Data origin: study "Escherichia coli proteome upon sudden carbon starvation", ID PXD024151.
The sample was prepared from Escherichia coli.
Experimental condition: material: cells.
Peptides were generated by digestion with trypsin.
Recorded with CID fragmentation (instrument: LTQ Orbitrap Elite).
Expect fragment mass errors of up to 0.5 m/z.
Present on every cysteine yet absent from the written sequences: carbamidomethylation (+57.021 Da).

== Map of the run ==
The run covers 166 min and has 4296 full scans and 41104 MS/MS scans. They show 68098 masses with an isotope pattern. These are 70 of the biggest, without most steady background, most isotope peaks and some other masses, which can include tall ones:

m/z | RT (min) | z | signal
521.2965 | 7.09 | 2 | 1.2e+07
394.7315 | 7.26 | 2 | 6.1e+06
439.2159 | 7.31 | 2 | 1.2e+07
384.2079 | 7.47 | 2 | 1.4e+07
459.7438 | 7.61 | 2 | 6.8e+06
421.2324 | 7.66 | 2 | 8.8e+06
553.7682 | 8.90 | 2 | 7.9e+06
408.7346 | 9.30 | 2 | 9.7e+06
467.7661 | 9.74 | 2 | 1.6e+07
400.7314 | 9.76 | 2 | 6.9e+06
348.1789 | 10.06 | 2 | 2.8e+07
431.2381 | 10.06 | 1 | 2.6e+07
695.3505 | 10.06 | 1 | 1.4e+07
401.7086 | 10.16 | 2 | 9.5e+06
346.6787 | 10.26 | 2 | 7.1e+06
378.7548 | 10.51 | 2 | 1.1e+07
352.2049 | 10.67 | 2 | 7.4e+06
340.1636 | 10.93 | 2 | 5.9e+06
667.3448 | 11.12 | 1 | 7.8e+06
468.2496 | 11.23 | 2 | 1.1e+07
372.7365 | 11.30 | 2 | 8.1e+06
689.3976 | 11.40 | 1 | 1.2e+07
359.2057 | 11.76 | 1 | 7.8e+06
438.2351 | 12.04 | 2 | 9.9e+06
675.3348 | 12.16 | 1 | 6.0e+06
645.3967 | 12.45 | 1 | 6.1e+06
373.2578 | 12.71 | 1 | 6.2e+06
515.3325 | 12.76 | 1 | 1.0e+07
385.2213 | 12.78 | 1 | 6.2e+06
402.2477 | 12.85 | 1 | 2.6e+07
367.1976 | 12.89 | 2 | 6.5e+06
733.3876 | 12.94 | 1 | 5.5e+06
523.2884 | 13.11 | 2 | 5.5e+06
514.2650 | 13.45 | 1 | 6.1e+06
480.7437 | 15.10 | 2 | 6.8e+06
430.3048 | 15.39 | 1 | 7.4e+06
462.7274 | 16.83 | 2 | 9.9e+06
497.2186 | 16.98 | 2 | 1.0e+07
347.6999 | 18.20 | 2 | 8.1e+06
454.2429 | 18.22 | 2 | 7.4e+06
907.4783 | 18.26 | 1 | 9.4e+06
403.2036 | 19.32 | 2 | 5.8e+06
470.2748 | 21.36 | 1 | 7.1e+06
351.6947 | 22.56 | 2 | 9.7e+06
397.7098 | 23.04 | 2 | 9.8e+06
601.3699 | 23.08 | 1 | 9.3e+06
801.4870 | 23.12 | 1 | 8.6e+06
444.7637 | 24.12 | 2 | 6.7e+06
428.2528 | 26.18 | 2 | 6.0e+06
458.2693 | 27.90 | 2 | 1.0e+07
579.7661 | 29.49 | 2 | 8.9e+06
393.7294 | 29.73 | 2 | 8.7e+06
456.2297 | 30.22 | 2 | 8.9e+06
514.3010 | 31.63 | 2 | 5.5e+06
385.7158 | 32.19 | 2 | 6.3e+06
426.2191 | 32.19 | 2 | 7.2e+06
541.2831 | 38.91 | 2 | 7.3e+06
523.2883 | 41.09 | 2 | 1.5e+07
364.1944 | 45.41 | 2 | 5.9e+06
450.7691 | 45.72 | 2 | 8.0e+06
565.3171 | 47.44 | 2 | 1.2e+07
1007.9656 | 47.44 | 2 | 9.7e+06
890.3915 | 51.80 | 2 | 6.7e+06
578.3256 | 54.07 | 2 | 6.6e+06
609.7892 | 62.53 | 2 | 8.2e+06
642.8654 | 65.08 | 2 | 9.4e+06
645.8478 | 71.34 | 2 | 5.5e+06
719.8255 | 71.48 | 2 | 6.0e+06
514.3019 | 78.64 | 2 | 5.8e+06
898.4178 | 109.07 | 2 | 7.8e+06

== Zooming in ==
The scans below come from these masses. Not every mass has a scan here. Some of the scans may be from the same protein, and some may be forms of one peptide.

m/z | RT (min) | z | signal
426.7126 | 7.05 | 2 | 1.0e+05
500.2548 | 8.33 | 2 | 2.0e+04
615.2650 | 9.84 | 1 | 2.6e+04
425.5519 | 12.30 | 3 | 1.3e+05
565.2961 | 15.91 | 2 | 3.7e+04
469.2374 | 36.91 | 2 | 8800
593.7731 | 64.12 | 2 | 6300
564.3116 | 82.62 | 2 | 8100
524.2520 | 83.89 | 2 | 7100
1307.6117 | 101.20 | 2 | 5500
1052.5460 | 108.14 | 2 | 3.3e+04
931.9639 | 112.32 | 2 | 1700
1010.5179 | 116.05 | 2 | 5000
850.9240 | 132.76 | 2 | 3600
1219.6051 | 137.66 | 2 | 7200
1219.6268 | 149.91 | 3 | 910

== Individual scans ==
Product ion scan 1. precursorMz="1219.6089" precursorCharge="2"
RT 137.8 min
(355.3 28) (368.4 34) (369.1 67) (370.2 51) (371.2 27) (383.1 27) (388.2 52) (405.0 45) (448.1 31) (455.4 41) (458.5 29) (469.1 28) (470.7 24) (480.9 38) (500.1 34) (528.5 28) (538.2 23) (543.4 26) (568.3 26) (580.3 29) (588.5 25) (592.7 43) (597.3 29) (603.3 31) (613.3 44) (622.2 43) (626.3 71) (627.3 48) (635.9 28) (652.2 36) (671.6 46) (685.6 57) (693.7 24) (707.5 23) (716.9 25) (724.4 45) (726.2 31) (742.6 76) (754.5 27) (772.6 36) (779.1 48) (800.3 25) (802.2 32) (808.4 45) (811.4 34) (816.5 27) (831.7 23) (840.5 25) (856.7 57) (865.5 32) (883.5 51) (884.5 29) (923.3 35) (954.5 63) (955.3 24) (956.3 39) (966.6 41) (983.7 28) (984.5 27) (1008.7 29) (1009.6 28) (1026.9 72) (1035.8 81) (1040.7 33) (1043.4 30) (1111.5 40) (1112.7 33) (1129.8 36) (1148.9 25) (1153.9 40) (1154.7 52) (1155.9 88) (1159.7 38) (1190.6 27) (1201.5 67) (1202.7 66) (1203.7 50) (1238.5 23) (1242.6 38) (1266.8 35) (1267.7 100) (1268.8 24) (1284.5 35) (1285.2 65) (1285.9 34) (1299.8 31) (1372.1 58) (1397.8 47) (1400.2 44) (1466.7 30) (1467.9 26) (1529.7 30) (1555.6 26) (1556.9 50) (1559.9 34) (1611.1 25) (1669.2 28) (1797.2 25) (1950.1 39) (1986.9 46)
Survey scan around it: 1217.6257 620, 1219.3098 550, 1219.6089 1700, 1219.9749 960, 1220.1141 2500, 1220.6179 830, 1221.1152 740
Candidates:
1. [Gln->pyro-Glu]-QEQQEQEAAELQAVTAIAEGRR	firm
From: DNA-directed RNA polymerase subunit omega (rpoZ, P0A802)
Identified fragments:
1267.7 → b11
1035.8 → y19^2+
626.3 → b5
369.1 → b3
954.5 → b8
388.2 → y3
1154.7 → b10
883.5 → b7
772.6 → y7
865.5 → b7-H2O
1466.7 → b13
884.5 → b7 isotope
754.5 → b6
588.5 → y5
1268.8 → b11 isotope
955.3 → b8 isotope
707.5 → y13^2+

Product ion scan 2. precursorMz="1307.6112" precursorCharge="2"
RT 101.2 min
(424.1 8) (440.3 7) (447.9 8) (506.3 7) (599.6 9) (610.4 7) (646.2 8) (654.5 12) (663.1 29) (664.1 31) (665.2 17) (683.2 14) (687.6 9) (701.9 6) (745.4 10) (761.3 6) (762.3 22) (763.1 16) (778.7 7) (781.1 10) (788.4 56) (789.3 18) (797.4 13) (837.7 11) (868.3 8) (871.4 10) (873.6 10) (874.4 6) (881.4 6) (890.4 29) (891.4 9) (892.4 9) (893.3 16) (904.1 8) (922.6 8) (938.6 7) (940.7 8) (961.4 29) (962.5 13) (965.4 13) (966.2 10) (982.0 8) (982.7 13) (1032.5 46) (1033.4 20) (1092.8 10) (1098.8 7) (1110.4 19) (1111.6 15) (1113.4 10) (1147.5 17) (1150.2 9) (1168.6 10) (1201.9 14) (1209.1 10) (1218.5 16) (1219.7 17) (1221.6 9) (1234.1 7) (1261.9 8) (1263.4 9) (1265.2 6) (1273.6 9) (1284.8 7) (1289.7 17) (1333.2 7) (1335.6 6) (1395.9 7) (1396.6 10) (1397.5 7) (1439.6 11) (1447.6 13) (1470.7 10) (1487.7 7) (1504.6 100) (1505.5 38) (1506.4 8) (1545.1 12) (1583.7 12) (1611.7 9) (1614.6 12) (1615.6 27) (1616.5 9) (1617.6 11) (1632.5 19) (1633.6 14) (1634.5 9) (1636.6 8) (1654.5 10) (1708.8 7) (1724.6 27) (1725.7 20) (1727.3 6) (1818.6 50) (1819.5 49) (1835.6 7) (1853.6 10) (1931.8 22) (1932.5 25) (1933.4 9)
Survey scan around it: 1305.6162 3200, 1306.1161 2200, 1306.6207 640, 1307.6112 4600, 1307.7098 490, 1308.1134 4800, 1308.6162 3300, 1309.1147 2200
Candidates:
1. NPVSGEVLWQGNDADAAQVEQACR	firm
From: N-succinylglutamate 5-semialdehyde dehydrogenase (astD, P76217)
Identified fragments:
1504.6 → y14
1818.6 → y16
1819.5 → y16 isotope
1032.5 → y9
1505.5 → y14 isotope
961.4 → y8
890.4 → y7
663.1 → y5
1724.6 → b17
1615.6 → y15-NH3
1931.8 → y17
762.3 → y6
1725.7 → b17 isotope
1033.4 → y9 isotope
1632.5 → y15
1110.4 → b10
1147.5 → y10
1218.5 → y11
1633.6 → y15 isotope
1201.9 → y22^2+
683.2 → b7
965.4 → b9-NH3
962.5 → y8 isotope
1447.6 → y13
1614.6 → y15-H2O
1396.6 → b13
966.2 → b9-NH3 isotope
1263.4 → b12-H2O
891.4 → y7 isotope
1616.5 → y15-NH3 isotope
1636.6 → b16-NH3
646.2 → y5-NH3
1835.6 → b18-NH3
1397.5 → b13 isotope
1487.7 → y14-NH3

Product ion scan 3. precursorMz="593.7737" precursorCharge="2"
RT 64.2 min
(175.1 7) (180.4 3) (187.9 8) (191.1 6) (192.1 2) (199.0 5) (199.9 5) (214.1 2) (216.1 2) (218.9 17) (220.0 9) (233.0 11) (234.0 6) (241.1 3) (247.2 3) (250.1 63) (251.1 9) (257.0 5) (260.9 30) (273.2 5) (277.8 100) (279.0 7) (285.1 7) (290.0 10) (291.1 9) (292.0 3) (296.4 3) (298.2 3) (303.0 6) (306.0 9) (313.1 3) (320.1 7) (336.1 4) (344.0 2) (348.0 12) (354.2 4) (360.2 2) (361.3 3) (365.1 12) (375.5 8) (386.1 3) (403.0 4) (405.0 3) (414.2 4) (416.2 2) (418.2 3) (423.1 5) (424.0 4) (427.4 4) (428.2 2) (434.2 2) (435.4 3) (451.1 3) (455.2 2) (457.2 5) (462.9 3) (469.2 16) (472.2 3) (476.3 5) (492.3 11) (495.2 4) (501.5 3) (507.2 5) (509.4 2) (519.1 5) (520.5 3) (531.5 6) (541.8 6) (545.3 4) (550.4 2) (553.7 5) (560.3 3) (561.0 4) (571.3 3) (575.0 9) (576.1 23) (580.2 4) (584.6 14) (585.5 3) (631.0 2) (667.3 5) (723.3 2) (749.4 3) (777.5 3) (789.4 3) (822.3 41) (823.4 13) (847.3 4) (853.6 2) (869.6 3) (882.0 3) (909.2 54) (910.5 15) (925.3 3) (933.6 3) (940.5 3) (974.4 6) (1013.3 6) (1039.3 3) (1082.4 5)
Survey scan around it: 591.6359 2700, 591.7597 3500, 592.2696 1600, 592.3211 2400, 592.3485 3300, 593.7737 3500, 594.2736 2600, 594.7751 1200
Candidates:
1. NYSPQQYMR	firm
From: DNA polymerase III subunit alpha (dnaE, Q8X8X5)
Identified fragments:
277.8 → b2
250.1 → a2
909.2 → y7
822.3 → y6
260.9 → b2-NH3
469.2 → y3
584.6 → prec-H2O^2+
823.4 → y6 isotope
365.1 → b3
348.0 → b3-NH3
306.0 → y2
175.1 → y1
580.2 → y4-NH3

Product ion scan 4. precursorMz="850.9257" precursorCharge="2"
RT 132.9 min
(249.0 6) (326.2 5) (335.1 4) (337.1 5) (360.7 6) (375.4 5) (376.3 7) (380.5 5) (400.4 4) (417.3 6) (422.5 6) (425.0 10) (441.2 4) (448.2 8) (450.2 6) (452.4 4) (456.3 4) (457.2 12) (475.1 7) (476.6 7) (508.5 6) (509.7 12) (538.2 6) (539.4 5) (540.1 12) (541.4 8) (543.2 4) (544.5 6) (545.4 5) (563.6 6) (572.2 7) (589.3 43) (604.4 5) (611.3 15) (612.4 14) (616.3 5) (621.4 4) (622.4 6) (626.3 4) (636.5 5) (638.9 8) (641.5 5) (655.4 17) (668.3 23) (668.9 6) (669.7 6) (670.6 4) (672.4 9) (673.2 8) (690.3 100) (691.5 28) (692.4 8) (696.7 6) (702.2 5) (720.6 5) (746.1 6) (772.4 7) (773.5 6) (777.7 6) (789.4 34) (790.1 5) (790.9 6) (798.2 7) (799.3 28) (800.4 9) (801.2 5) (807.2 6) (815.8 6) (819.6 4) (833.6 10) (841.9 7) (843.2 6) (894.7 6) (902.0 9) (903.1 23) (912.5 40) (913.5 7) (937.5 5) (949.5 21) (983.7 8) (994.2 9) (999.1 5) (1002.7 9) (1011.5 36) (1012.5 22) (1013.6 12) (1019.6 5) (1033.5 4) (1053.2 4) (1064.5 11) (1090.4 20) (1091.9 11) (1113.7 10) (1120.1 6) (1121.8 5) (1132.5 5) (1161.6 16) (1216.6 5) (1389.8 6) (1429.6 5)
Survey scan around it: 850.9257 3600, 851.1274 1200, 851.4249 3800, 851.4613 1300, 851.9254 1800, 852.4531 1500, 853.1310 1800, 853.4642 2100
Candidates:
1. [Gln->pyro-Glu]-QSLIDAGMLVTNDQGR	firm
From: DNA primase (dnaG, P0ABS6)
Identified fragments:
690.3 → y6
589.3 → y5
912.5 → b9
1011.5 → b10
789.4 → y7
799.3 → b8
668.3 → b7
1012.5 → b10 isotope
1090.4 → y10
1161.6 → y11
611.3 → b6
540.1 → b5
457.2 → y4-H2O
425.0 → b4
800.4 → b8 isotope
672.4 → y6-H2O
638.9 → y12^2+
913.5 → b9 isotope
772.4 → y7-NH3
475.1 → y4
1033.5 → y9

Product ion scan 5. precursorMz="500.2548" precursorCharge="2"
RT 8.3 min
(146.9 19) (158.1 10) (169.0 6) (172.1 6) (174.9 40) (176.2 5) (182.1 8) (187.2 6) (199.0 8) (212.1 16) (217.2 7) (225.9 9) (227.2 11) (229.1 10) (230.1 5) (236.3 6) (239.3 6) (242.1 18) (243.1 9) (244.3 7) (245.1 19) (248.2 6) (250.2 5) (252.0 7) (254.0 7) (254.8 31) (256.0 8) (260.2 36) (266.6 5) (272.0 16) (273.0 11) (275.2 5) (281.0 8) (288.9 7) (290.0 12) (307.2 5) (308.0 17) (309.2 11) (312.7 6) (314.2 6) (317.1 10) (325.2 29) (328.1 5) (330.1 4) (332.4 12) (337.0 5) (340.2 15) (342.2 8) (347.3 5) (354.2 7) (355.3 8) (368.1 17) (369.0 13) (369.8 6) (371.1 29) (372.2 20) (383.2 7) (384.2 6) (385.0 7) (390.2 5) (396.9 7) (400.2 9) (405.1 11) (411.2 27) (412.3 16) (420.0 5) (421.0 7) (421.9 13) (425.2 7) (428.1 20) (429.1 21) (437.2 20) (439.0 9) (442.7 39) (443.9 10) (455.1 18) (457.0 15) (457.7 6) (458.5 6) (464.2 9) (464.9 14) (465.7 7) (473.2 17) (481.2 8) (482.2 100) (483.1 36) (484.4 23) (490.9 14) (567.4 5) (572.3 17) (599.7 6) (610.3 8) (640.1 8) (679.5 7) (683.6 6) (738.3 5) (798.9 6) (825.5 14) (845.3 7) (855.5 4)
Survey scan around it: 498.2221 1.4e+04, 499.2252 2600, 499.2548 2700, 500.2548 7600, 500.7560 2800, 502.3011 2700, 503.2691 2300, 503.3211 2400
Candidates: no confident match

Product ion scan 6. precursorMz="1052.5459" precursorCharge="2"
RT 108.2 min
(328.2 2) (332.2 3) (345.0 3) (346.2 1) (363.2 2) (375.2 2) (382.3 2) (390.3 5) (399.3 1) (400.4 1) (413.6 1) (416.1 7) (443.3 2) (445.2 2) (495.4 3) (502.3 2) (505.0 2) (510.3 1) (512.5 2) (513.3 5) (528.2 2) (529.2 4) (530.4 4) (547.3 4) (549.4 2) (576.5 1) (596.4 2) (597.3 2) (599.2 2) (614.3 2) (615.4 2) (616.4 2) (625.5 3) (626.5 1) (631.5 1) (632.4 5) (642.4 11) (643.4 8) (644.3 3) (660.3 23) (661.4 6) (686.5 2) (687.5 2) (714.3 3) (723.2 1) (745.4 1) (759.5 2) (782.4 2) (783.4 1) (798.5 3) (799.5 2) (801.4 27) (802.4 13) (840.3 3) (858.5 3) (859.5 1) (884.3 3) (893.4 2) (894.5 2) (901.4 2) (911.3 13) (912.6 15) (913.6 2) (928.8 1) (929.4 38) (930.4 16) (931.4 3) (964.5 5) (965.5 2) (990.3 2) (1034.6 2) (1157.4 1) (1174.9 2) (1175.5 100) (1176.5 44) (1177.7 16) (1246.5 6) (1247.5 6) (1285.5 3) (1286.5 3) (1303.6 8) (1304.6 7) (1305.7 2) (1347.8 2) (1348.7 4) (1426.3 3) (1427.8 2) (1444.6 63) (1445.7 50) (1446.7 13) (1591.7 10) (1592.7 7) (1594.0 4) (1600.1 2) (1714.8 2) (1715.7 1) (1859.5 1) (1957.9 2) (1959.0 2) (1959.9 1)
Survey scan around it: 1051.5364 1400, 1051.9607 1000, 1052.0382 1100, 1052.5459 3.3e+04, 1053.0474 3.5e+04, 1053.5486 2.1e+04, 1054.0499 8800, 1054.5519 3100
Candidates:
1. ALLSQFPTAPNYPQADGSVK	firm
From: UDP-N-acetylenolpyruvoylglucosamine reductase (murB, P08373)
Identified fragments:
1175.5 → y11
1444.6 → y14
1445.7 → y14 isotope
1176.5 → y11 isotope
929.4 → b9
801.4 → y8
660.3 → b6
930.4 → b9 isotope
912.6 → b9-NH3
911.3 → b9-H2O
802.4 → y8 isotope
642.4 → b6-H2O
1591.7 → y15
1303.6 → b12
1592.7 → y15 isotope
1304.6 → b12 isotope
1246.5 → y12
1247.5 → y12 isotope
661.4 → b6 isotope
632.4 → a6
964.5 → y9
513.3 → b5
390.3 → y4
858.5 → b8
840.3 → b8-H2O
1959.0 → b19 isotope
965.5 → y9 isotope
1957.9 → b19
1714.8 → b16
913.6 → b9-NH3 isotope
859.5 → b8 isotope
1715.7 → b16 isotope

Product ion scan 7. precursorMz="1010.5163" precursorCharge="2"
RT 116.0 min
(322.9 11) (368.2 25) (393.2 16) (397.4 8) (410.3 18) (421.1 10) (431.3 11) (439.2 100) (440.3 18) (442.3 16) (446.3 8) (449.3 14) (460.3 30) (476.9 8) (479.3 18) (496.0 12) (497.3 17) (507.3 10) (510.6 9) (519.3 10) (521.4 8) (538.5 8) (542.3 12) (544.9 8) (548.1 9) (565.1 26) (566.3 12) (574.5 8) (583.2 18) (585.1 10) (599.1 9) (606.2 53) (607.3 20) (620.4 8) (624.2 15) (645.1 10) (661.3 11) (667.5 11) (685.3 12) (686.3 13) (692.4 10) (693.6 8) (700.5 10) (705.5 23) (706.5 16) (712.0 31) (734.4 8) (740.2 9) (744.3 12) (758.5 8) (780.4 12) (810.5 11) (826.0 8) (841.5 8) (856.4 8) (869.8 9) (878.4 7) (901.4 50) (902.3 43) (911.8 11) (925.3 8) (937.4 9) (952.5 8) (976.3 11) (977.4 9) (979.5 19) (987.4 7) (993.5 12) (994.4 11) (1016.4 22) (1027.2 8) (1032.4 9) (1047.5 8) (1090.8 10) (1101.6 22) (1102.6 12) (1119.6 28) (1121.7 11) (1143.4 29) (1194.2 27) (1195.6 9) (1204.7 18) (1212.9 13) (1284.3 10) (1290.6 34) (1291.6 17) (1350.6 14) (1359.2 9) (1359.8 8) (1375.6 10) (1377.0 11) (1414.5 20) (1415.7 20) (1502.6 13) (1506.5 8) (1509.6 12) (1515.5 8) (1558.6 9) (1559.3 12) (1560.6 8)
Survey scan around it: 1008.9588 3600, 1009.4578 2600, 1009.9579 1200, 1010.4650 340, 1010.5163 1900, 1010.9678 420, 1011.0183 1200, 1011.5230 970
Candidates:
1. VN[Ammonia-loss]GNAGSFFKNPVVSAETAK	speculative
2. VNGN[Ammonia-loss]AGSFFKNPVVSAETAK	speculative
The site of the modification is ambiguous.
From: UDP-N-acetylenolpyruvoylglucosamine reductase (murB, P08373), if the peptide is right
Identified fragments (best match):
439.2 → b5
606.2 → y6
901.4 → y9
1290.6 → y12
1143.4 → y11
1119.6 → b11
565.1 → b7-H2O
368.2 → b4
705.5 → y7
1415.7 → b14 isotope
1414.5 → b14
607.3 → y6 isotope
583.2 → b7
440.3 → b5 isotope
479.3 → b6-NH3
1291.6 → y12 isotope
496.0 → b6
519.3 → y5
421.1 → b5-H2O
987.4 → b10-H2O

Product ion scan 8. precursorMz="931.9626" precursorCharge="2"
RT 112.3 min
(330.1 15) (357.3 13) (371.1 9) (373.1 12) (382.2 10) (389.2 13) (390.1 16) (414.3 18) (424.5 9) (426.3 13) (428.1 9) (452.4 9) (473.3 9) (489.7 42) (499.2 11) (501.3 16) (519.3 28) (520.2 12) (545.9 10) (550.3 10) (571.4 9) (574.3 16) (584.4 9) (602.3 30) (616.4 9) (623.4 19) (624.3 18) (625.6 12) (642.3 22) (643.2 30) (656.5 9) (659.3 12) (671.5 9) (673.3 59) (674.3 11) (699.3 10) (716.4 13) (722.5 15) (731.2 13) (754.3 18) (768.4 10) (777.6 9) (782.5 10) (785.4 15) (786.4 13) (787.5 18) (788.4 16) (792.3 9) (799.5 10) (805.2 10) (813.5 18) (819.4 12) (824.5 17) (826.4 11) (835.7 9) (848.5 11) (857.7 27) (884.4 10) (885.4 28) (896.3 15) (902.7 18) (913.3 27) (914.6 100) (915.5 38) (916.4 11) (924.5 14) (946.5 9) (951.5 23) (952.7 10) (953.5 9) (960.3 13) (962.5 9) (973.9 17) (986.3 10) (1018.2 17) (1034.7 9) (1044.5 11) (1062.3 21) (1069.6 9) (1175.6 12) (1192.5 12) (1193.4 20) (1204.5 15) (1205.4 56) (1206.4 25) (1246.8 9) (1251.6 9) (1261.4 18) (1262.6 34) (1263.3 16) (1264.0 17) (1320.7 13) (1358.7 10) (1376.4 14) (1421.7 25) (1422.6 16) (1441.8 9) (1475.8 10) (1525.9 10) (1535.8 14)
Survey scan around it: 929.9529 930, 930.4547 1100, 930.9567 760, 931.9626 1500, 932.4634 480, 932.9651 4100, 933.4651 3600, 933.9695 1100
Candidates:
1. VDNLCGPGVNDVSFTLR	good
From: Ribose import ATP-binding protein RbsA 1 (rbsA1, Q8XAW7) (or a close relative)
Identified fragments:
602.3 → b5
1421.7 → y13
951.5 → y8
642.3 → b6-NH3
623.4 → y5
414.3 → a4
574.3 → a5
1422.6 → y13 isotope
722.5 → y6
389.2 → y3
659.3 → b6
952.7 → y8 isotope
584.4 → b5-H2O

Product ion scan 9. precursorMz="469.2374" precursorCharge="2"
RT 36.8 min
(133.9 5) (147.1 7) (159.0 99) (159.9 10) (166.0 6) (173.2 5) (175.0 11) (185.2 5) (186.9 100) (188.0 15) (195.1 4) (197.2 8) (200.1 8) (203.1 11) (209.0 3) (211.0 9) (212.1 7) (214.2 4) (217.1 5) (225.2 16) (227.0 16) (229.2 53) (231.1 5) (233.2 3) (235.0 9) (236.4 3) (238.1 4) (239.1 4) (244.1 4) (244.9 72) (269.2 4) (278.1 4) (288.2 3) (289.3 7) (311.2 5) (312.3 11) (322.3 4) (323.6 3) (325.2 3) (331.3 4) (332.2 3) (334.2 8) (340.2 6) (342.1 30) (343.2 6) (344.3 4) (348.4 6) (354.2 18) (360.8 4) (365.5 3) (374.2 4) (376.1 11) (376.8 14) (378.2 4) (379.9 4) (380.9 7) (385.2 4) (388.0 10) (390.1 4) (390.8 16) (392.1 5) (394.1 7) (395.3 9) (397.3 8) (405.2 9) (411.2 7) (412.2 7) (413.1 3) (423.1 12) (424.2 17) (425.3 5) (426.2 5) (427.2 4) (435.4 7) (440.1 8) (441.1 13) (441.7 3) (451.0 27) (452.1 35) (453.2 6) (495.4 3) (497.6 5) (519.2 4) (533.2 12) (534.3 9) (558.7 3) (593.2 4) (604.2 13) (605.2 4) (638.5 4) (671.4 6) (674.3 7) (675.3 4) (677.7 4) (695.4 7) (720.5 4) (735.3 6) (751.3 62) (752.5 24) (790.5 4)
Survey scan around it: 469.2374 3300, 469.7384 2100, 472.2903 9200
Candidates:
1. SVFAEGAEK	firm
From: DNA polymerase III subunit alpha (dnaE, Q8X8X5)
Identified fragments:
186.9 → b2
159.0 → a2
751.3 → y7
752.5 → y7 isotope
604.2 → y6
533.2 → y5
376.1 → y7^2+
405.2 → b4
334.2 → b3
147.1 → y1
605.2 → y6 isotope

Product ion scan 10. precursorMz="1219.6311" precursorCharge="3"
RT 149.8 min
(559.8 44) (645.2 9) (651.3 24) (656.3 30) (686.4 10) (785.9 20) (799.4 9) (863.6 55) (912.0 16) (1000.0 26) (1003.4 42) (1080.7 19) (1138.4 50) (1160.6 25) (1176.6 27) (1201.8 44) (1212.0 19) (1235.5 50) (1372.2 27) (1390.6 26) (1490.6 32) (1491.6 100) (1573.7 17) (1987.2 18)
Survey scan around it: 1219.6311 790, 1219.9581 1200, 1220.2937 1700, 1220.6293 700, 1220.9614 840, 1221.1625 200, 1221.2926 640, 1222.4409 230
Candidates: unassigned

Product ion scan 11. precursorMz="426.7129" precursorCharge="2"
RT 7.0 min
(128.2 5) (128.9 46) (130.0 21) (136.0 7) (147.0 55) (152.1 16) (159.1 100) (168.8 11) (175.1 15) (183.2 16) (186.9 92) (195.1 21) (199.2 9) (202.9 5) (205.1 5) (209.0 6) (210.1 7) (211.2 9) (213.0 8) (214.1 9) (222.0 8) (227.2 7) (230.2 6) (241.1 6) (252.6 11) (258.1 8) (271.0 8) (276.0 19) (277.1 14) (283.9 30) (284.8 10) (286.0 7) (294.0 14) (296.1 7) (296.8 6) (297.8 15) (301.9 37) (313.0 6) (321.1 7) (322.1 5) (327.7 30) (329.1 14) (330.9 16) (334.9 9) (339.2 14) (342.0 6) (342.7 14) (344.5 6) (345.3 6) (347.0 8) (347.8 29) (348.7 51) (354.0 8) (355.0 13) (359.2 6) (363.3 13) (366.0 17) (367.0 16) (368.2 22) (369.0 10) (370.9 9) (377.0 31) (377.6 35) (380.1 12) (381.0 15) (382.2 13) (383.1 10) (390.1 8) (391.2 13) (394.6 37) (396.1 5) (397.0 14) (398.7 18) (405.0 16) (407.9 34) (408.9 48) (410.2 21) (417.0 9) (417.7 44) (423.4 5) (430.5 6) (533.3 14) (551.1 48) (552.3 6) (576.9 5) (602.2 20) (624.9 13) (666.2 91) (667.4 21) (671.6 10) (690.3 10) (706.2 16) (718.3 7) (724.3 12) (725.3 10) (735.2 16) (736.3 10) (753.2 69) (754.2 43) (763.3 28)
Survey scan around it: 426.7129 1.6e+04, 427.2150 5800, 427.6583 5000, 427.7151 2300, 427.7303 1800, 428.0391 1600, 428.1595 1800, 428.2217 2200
Candidates:
1. VSDKM[Oxidation]EK	firm
From: Small ribosomal subunit protein uS17 (rpsQ, P0AG65)
Identified fragments:
159.1 → a2
186.9 → b2
666.2 → y5
753.2 → y6
147.0 → y1
551.1 → y4
128.9 → y1-H2O
417.7 → prec-H2O^2+
754.2 → y6 isotope
301.9 → b3
377.0 → y6^2+
283.9 → b3-H2O
276.0 → y2
405.0 → y3-H2O
706.2 → b6
735.2 → y6-H2O
552.3 → y4 isotope

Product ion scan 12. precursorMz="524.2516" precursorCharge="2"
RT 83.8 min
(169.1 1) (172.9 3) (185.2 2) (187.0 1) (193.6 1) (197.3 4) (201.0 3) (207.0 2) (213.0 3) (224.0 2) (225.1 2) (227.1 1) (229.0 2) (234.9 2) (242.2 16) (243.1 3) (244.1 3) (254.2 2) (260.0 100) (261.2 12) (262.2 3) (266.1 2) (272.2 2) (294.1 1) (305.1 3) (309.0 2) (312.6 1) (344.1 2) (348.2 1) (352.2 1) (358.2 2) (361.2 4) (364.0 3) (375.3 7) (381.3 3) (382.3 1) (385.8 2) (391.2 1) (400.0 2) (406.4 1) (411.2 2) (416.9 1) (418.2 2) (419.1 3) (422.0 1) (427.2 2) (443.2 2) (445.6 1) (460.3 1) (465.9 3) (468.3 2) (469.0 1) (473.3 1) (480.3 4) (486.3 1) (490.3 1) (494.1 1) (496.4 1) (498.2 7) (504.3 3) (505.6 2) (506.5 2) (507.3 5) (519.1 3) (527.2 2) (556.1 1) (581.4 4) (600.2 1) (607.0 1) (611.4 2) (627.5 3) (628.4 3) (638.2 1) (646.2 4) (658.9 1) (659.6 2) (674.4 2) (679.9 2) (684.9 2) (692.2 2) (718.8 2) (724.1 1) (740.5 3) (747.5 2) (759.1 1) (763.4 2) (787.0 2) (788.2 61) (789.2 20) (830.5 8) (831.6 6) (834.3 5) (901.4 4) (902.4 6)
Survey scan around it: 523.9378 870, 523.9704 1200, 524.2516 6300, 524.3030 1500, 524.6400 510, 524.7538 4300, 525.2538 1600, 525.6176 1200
Candidates:
1. [Gln->pyro-Glu]-QGGYHFDLK	firm
From: Iron-sulfur cluster assembly protein CyaY (cyaY, P27838)
Identified fragments:
260.0 → y2
788.2 → b7
789.2 → b7 isotope
242.2 → y2-H2O
375.3 → y3
901.4 → b8
504.3 → y4-H2O

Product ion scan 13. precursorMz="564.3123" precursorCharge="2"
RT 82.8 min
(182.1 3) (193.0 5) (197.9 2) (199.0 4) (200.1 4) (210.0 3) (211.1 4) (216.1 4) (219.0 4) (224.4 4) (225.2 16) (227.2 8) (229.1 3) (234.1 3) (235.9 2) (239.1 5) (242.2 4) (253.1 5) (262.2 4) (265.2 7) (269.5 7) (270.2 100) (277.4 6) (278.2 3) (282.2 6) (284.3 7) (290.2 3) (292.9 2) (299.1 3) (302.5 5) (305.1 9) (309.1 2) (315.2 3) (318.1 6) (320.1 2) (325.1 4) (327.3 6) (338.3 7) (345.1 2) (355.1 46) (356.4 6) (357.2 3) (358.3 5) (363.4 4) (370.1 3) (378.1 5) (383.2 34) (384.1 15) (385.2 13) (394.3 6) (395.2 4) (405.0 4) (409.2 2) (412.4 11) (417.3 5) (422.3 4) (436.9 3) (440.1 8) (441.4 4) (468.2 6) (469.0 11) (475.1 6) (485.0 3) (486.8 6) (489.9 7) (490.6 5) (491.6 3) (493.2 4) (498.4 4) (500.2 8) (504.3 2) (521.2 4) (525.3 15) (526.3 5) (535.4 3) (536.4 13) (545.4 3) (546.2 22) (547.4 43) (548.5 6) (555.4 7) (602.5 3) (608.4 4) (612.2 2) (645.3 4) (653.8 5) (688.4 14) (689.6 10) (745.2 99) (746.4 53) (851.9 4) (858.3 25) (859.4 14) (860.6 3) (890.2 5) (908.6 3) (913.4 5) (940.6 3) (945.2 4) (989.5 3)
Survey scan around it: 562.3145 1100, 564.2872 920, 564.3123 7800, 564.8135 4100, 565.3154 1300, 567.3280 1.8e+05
Candidates:
1. VGLIGYGYASK	firm
From: Uncharacterized oxidoreductase YdgJ (ydgJ, P77376)
Identified fragments:
270.2 → b3
745.2 → y7
746.4 → y7 isotope
383.2 → b4
858.3 → y8
525.3 → y5
859.4 → y8 isotope
688.4 → y6
305.1 → y3
440.1 → b5
468.2 → y4
526.3 → y5 isotope
242.2 → a3
422.3 → b5-H2O
234.1 → y2

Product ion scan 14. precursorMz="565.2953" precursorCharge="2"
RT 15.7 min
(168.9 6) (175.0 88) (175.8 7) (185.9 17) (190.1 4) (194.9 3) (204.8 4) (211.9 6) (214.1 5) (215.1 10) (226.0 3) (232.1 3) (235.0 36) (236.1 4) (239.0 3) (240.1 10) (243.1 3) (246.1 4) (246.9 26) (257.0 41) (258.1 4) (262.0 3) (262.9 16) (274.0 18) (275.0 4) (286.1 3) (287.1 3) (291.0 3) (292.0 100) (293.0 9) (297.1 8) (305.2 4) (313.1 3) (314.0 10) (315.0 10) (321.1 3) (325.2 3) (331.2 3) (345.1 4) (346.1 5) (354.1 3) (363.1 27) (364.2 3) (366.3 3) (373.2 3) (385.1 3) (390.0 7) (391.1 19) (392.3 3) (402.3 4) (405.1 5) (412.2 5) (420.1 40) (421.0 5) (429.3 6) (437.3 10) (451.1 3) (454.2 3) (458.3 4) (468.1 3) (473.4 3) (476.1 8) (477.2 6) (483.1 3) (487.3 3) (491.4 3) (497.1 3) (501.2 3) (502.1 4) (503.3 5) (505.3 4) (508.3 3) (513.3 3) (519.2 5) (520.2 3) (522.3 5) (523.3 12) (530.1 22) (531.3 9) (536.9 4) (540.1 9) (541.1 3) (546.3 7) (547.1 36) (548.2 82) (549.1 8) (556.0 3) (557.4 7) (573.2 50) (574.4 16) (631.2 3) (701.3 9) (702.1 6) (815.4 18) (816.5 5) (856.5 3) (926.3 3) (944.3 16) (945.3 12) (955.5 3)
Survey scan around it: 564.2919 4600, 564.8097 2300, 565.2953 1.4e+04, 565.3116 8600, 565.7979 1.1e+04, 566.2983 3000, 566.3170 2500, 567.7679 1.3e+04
Candidates:
1. GKENQPAMVR	firm
From: Uncharacterized metal-dependent hydrolase YcfH (ycfH, P0AFQ9)
Identified fragments:
175.0 → y1
573.2 → y5
257.0 → y2-NH3
363.1 → b7^2+
274.0 → y2
815.4 → y7
185.9 → b2
944.3 → y8
945.3 → y8 isotope
315.0 → b3
701.3 → y6
540.1 → b5-NH3
476.1 → y4
168.9 → b2-NH3
816.5 → y7 isotope
405.1 → y3
926.3 → y8-H2O
541.1 → b5-NH3 isotope

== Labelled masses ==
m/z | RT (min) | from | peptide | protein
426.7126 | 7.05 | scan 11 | VSDKM[Oxidation]EK | rpsQ
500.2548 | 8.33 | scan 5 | unknown | -
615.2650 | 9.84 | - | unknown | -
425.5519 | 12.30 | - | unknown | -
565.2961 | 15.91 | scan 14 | GKENQPAMVR | ycfH
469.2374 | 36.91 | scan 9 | SVFAEGAEK | dnaE
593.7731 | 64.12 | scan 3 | NYSPQQYMR | dnaE
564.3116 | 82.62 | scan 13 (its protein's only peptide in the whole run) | VGLIGYGYASK | ydgJ (rests on one peptide)
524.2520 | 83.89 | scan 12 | [Gln->pyro-Glu]-QGGYHFDLK | cyaY
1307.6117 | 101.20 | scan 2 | NPVSGEVLWQGNDADAAQVEQACR | astD
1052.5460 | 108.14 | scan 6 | ALLSQFPTAPNYPQADGSVK | murB
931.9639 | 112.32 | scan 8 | VDNLCGPGVNDVSFTLR | rbsA1 (or a close relative)
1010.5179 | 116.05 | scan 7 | VN[Ammonia-loss]GNAGSFFKNPVVSAETAK (only a guess) | murB, if the peptide is right
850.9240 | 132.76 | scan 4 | [Gln->pyro-Glu]-QSLIDAGMLVTNDQGR | dnaG
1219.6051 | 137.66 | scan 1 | [Gln->pyro-Glu]-QEQQEQEAAELQAVTAIAEGRR | rpoZ
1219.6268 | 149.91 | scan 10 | unknown | -

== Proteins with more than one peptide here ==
- Scans 3 and 9: 2 peptides of DNA polymerase III subunit alpha (dnaE, Q8X8X5). These scans cover residues 233-241 and 725-733 of its 1160 residues.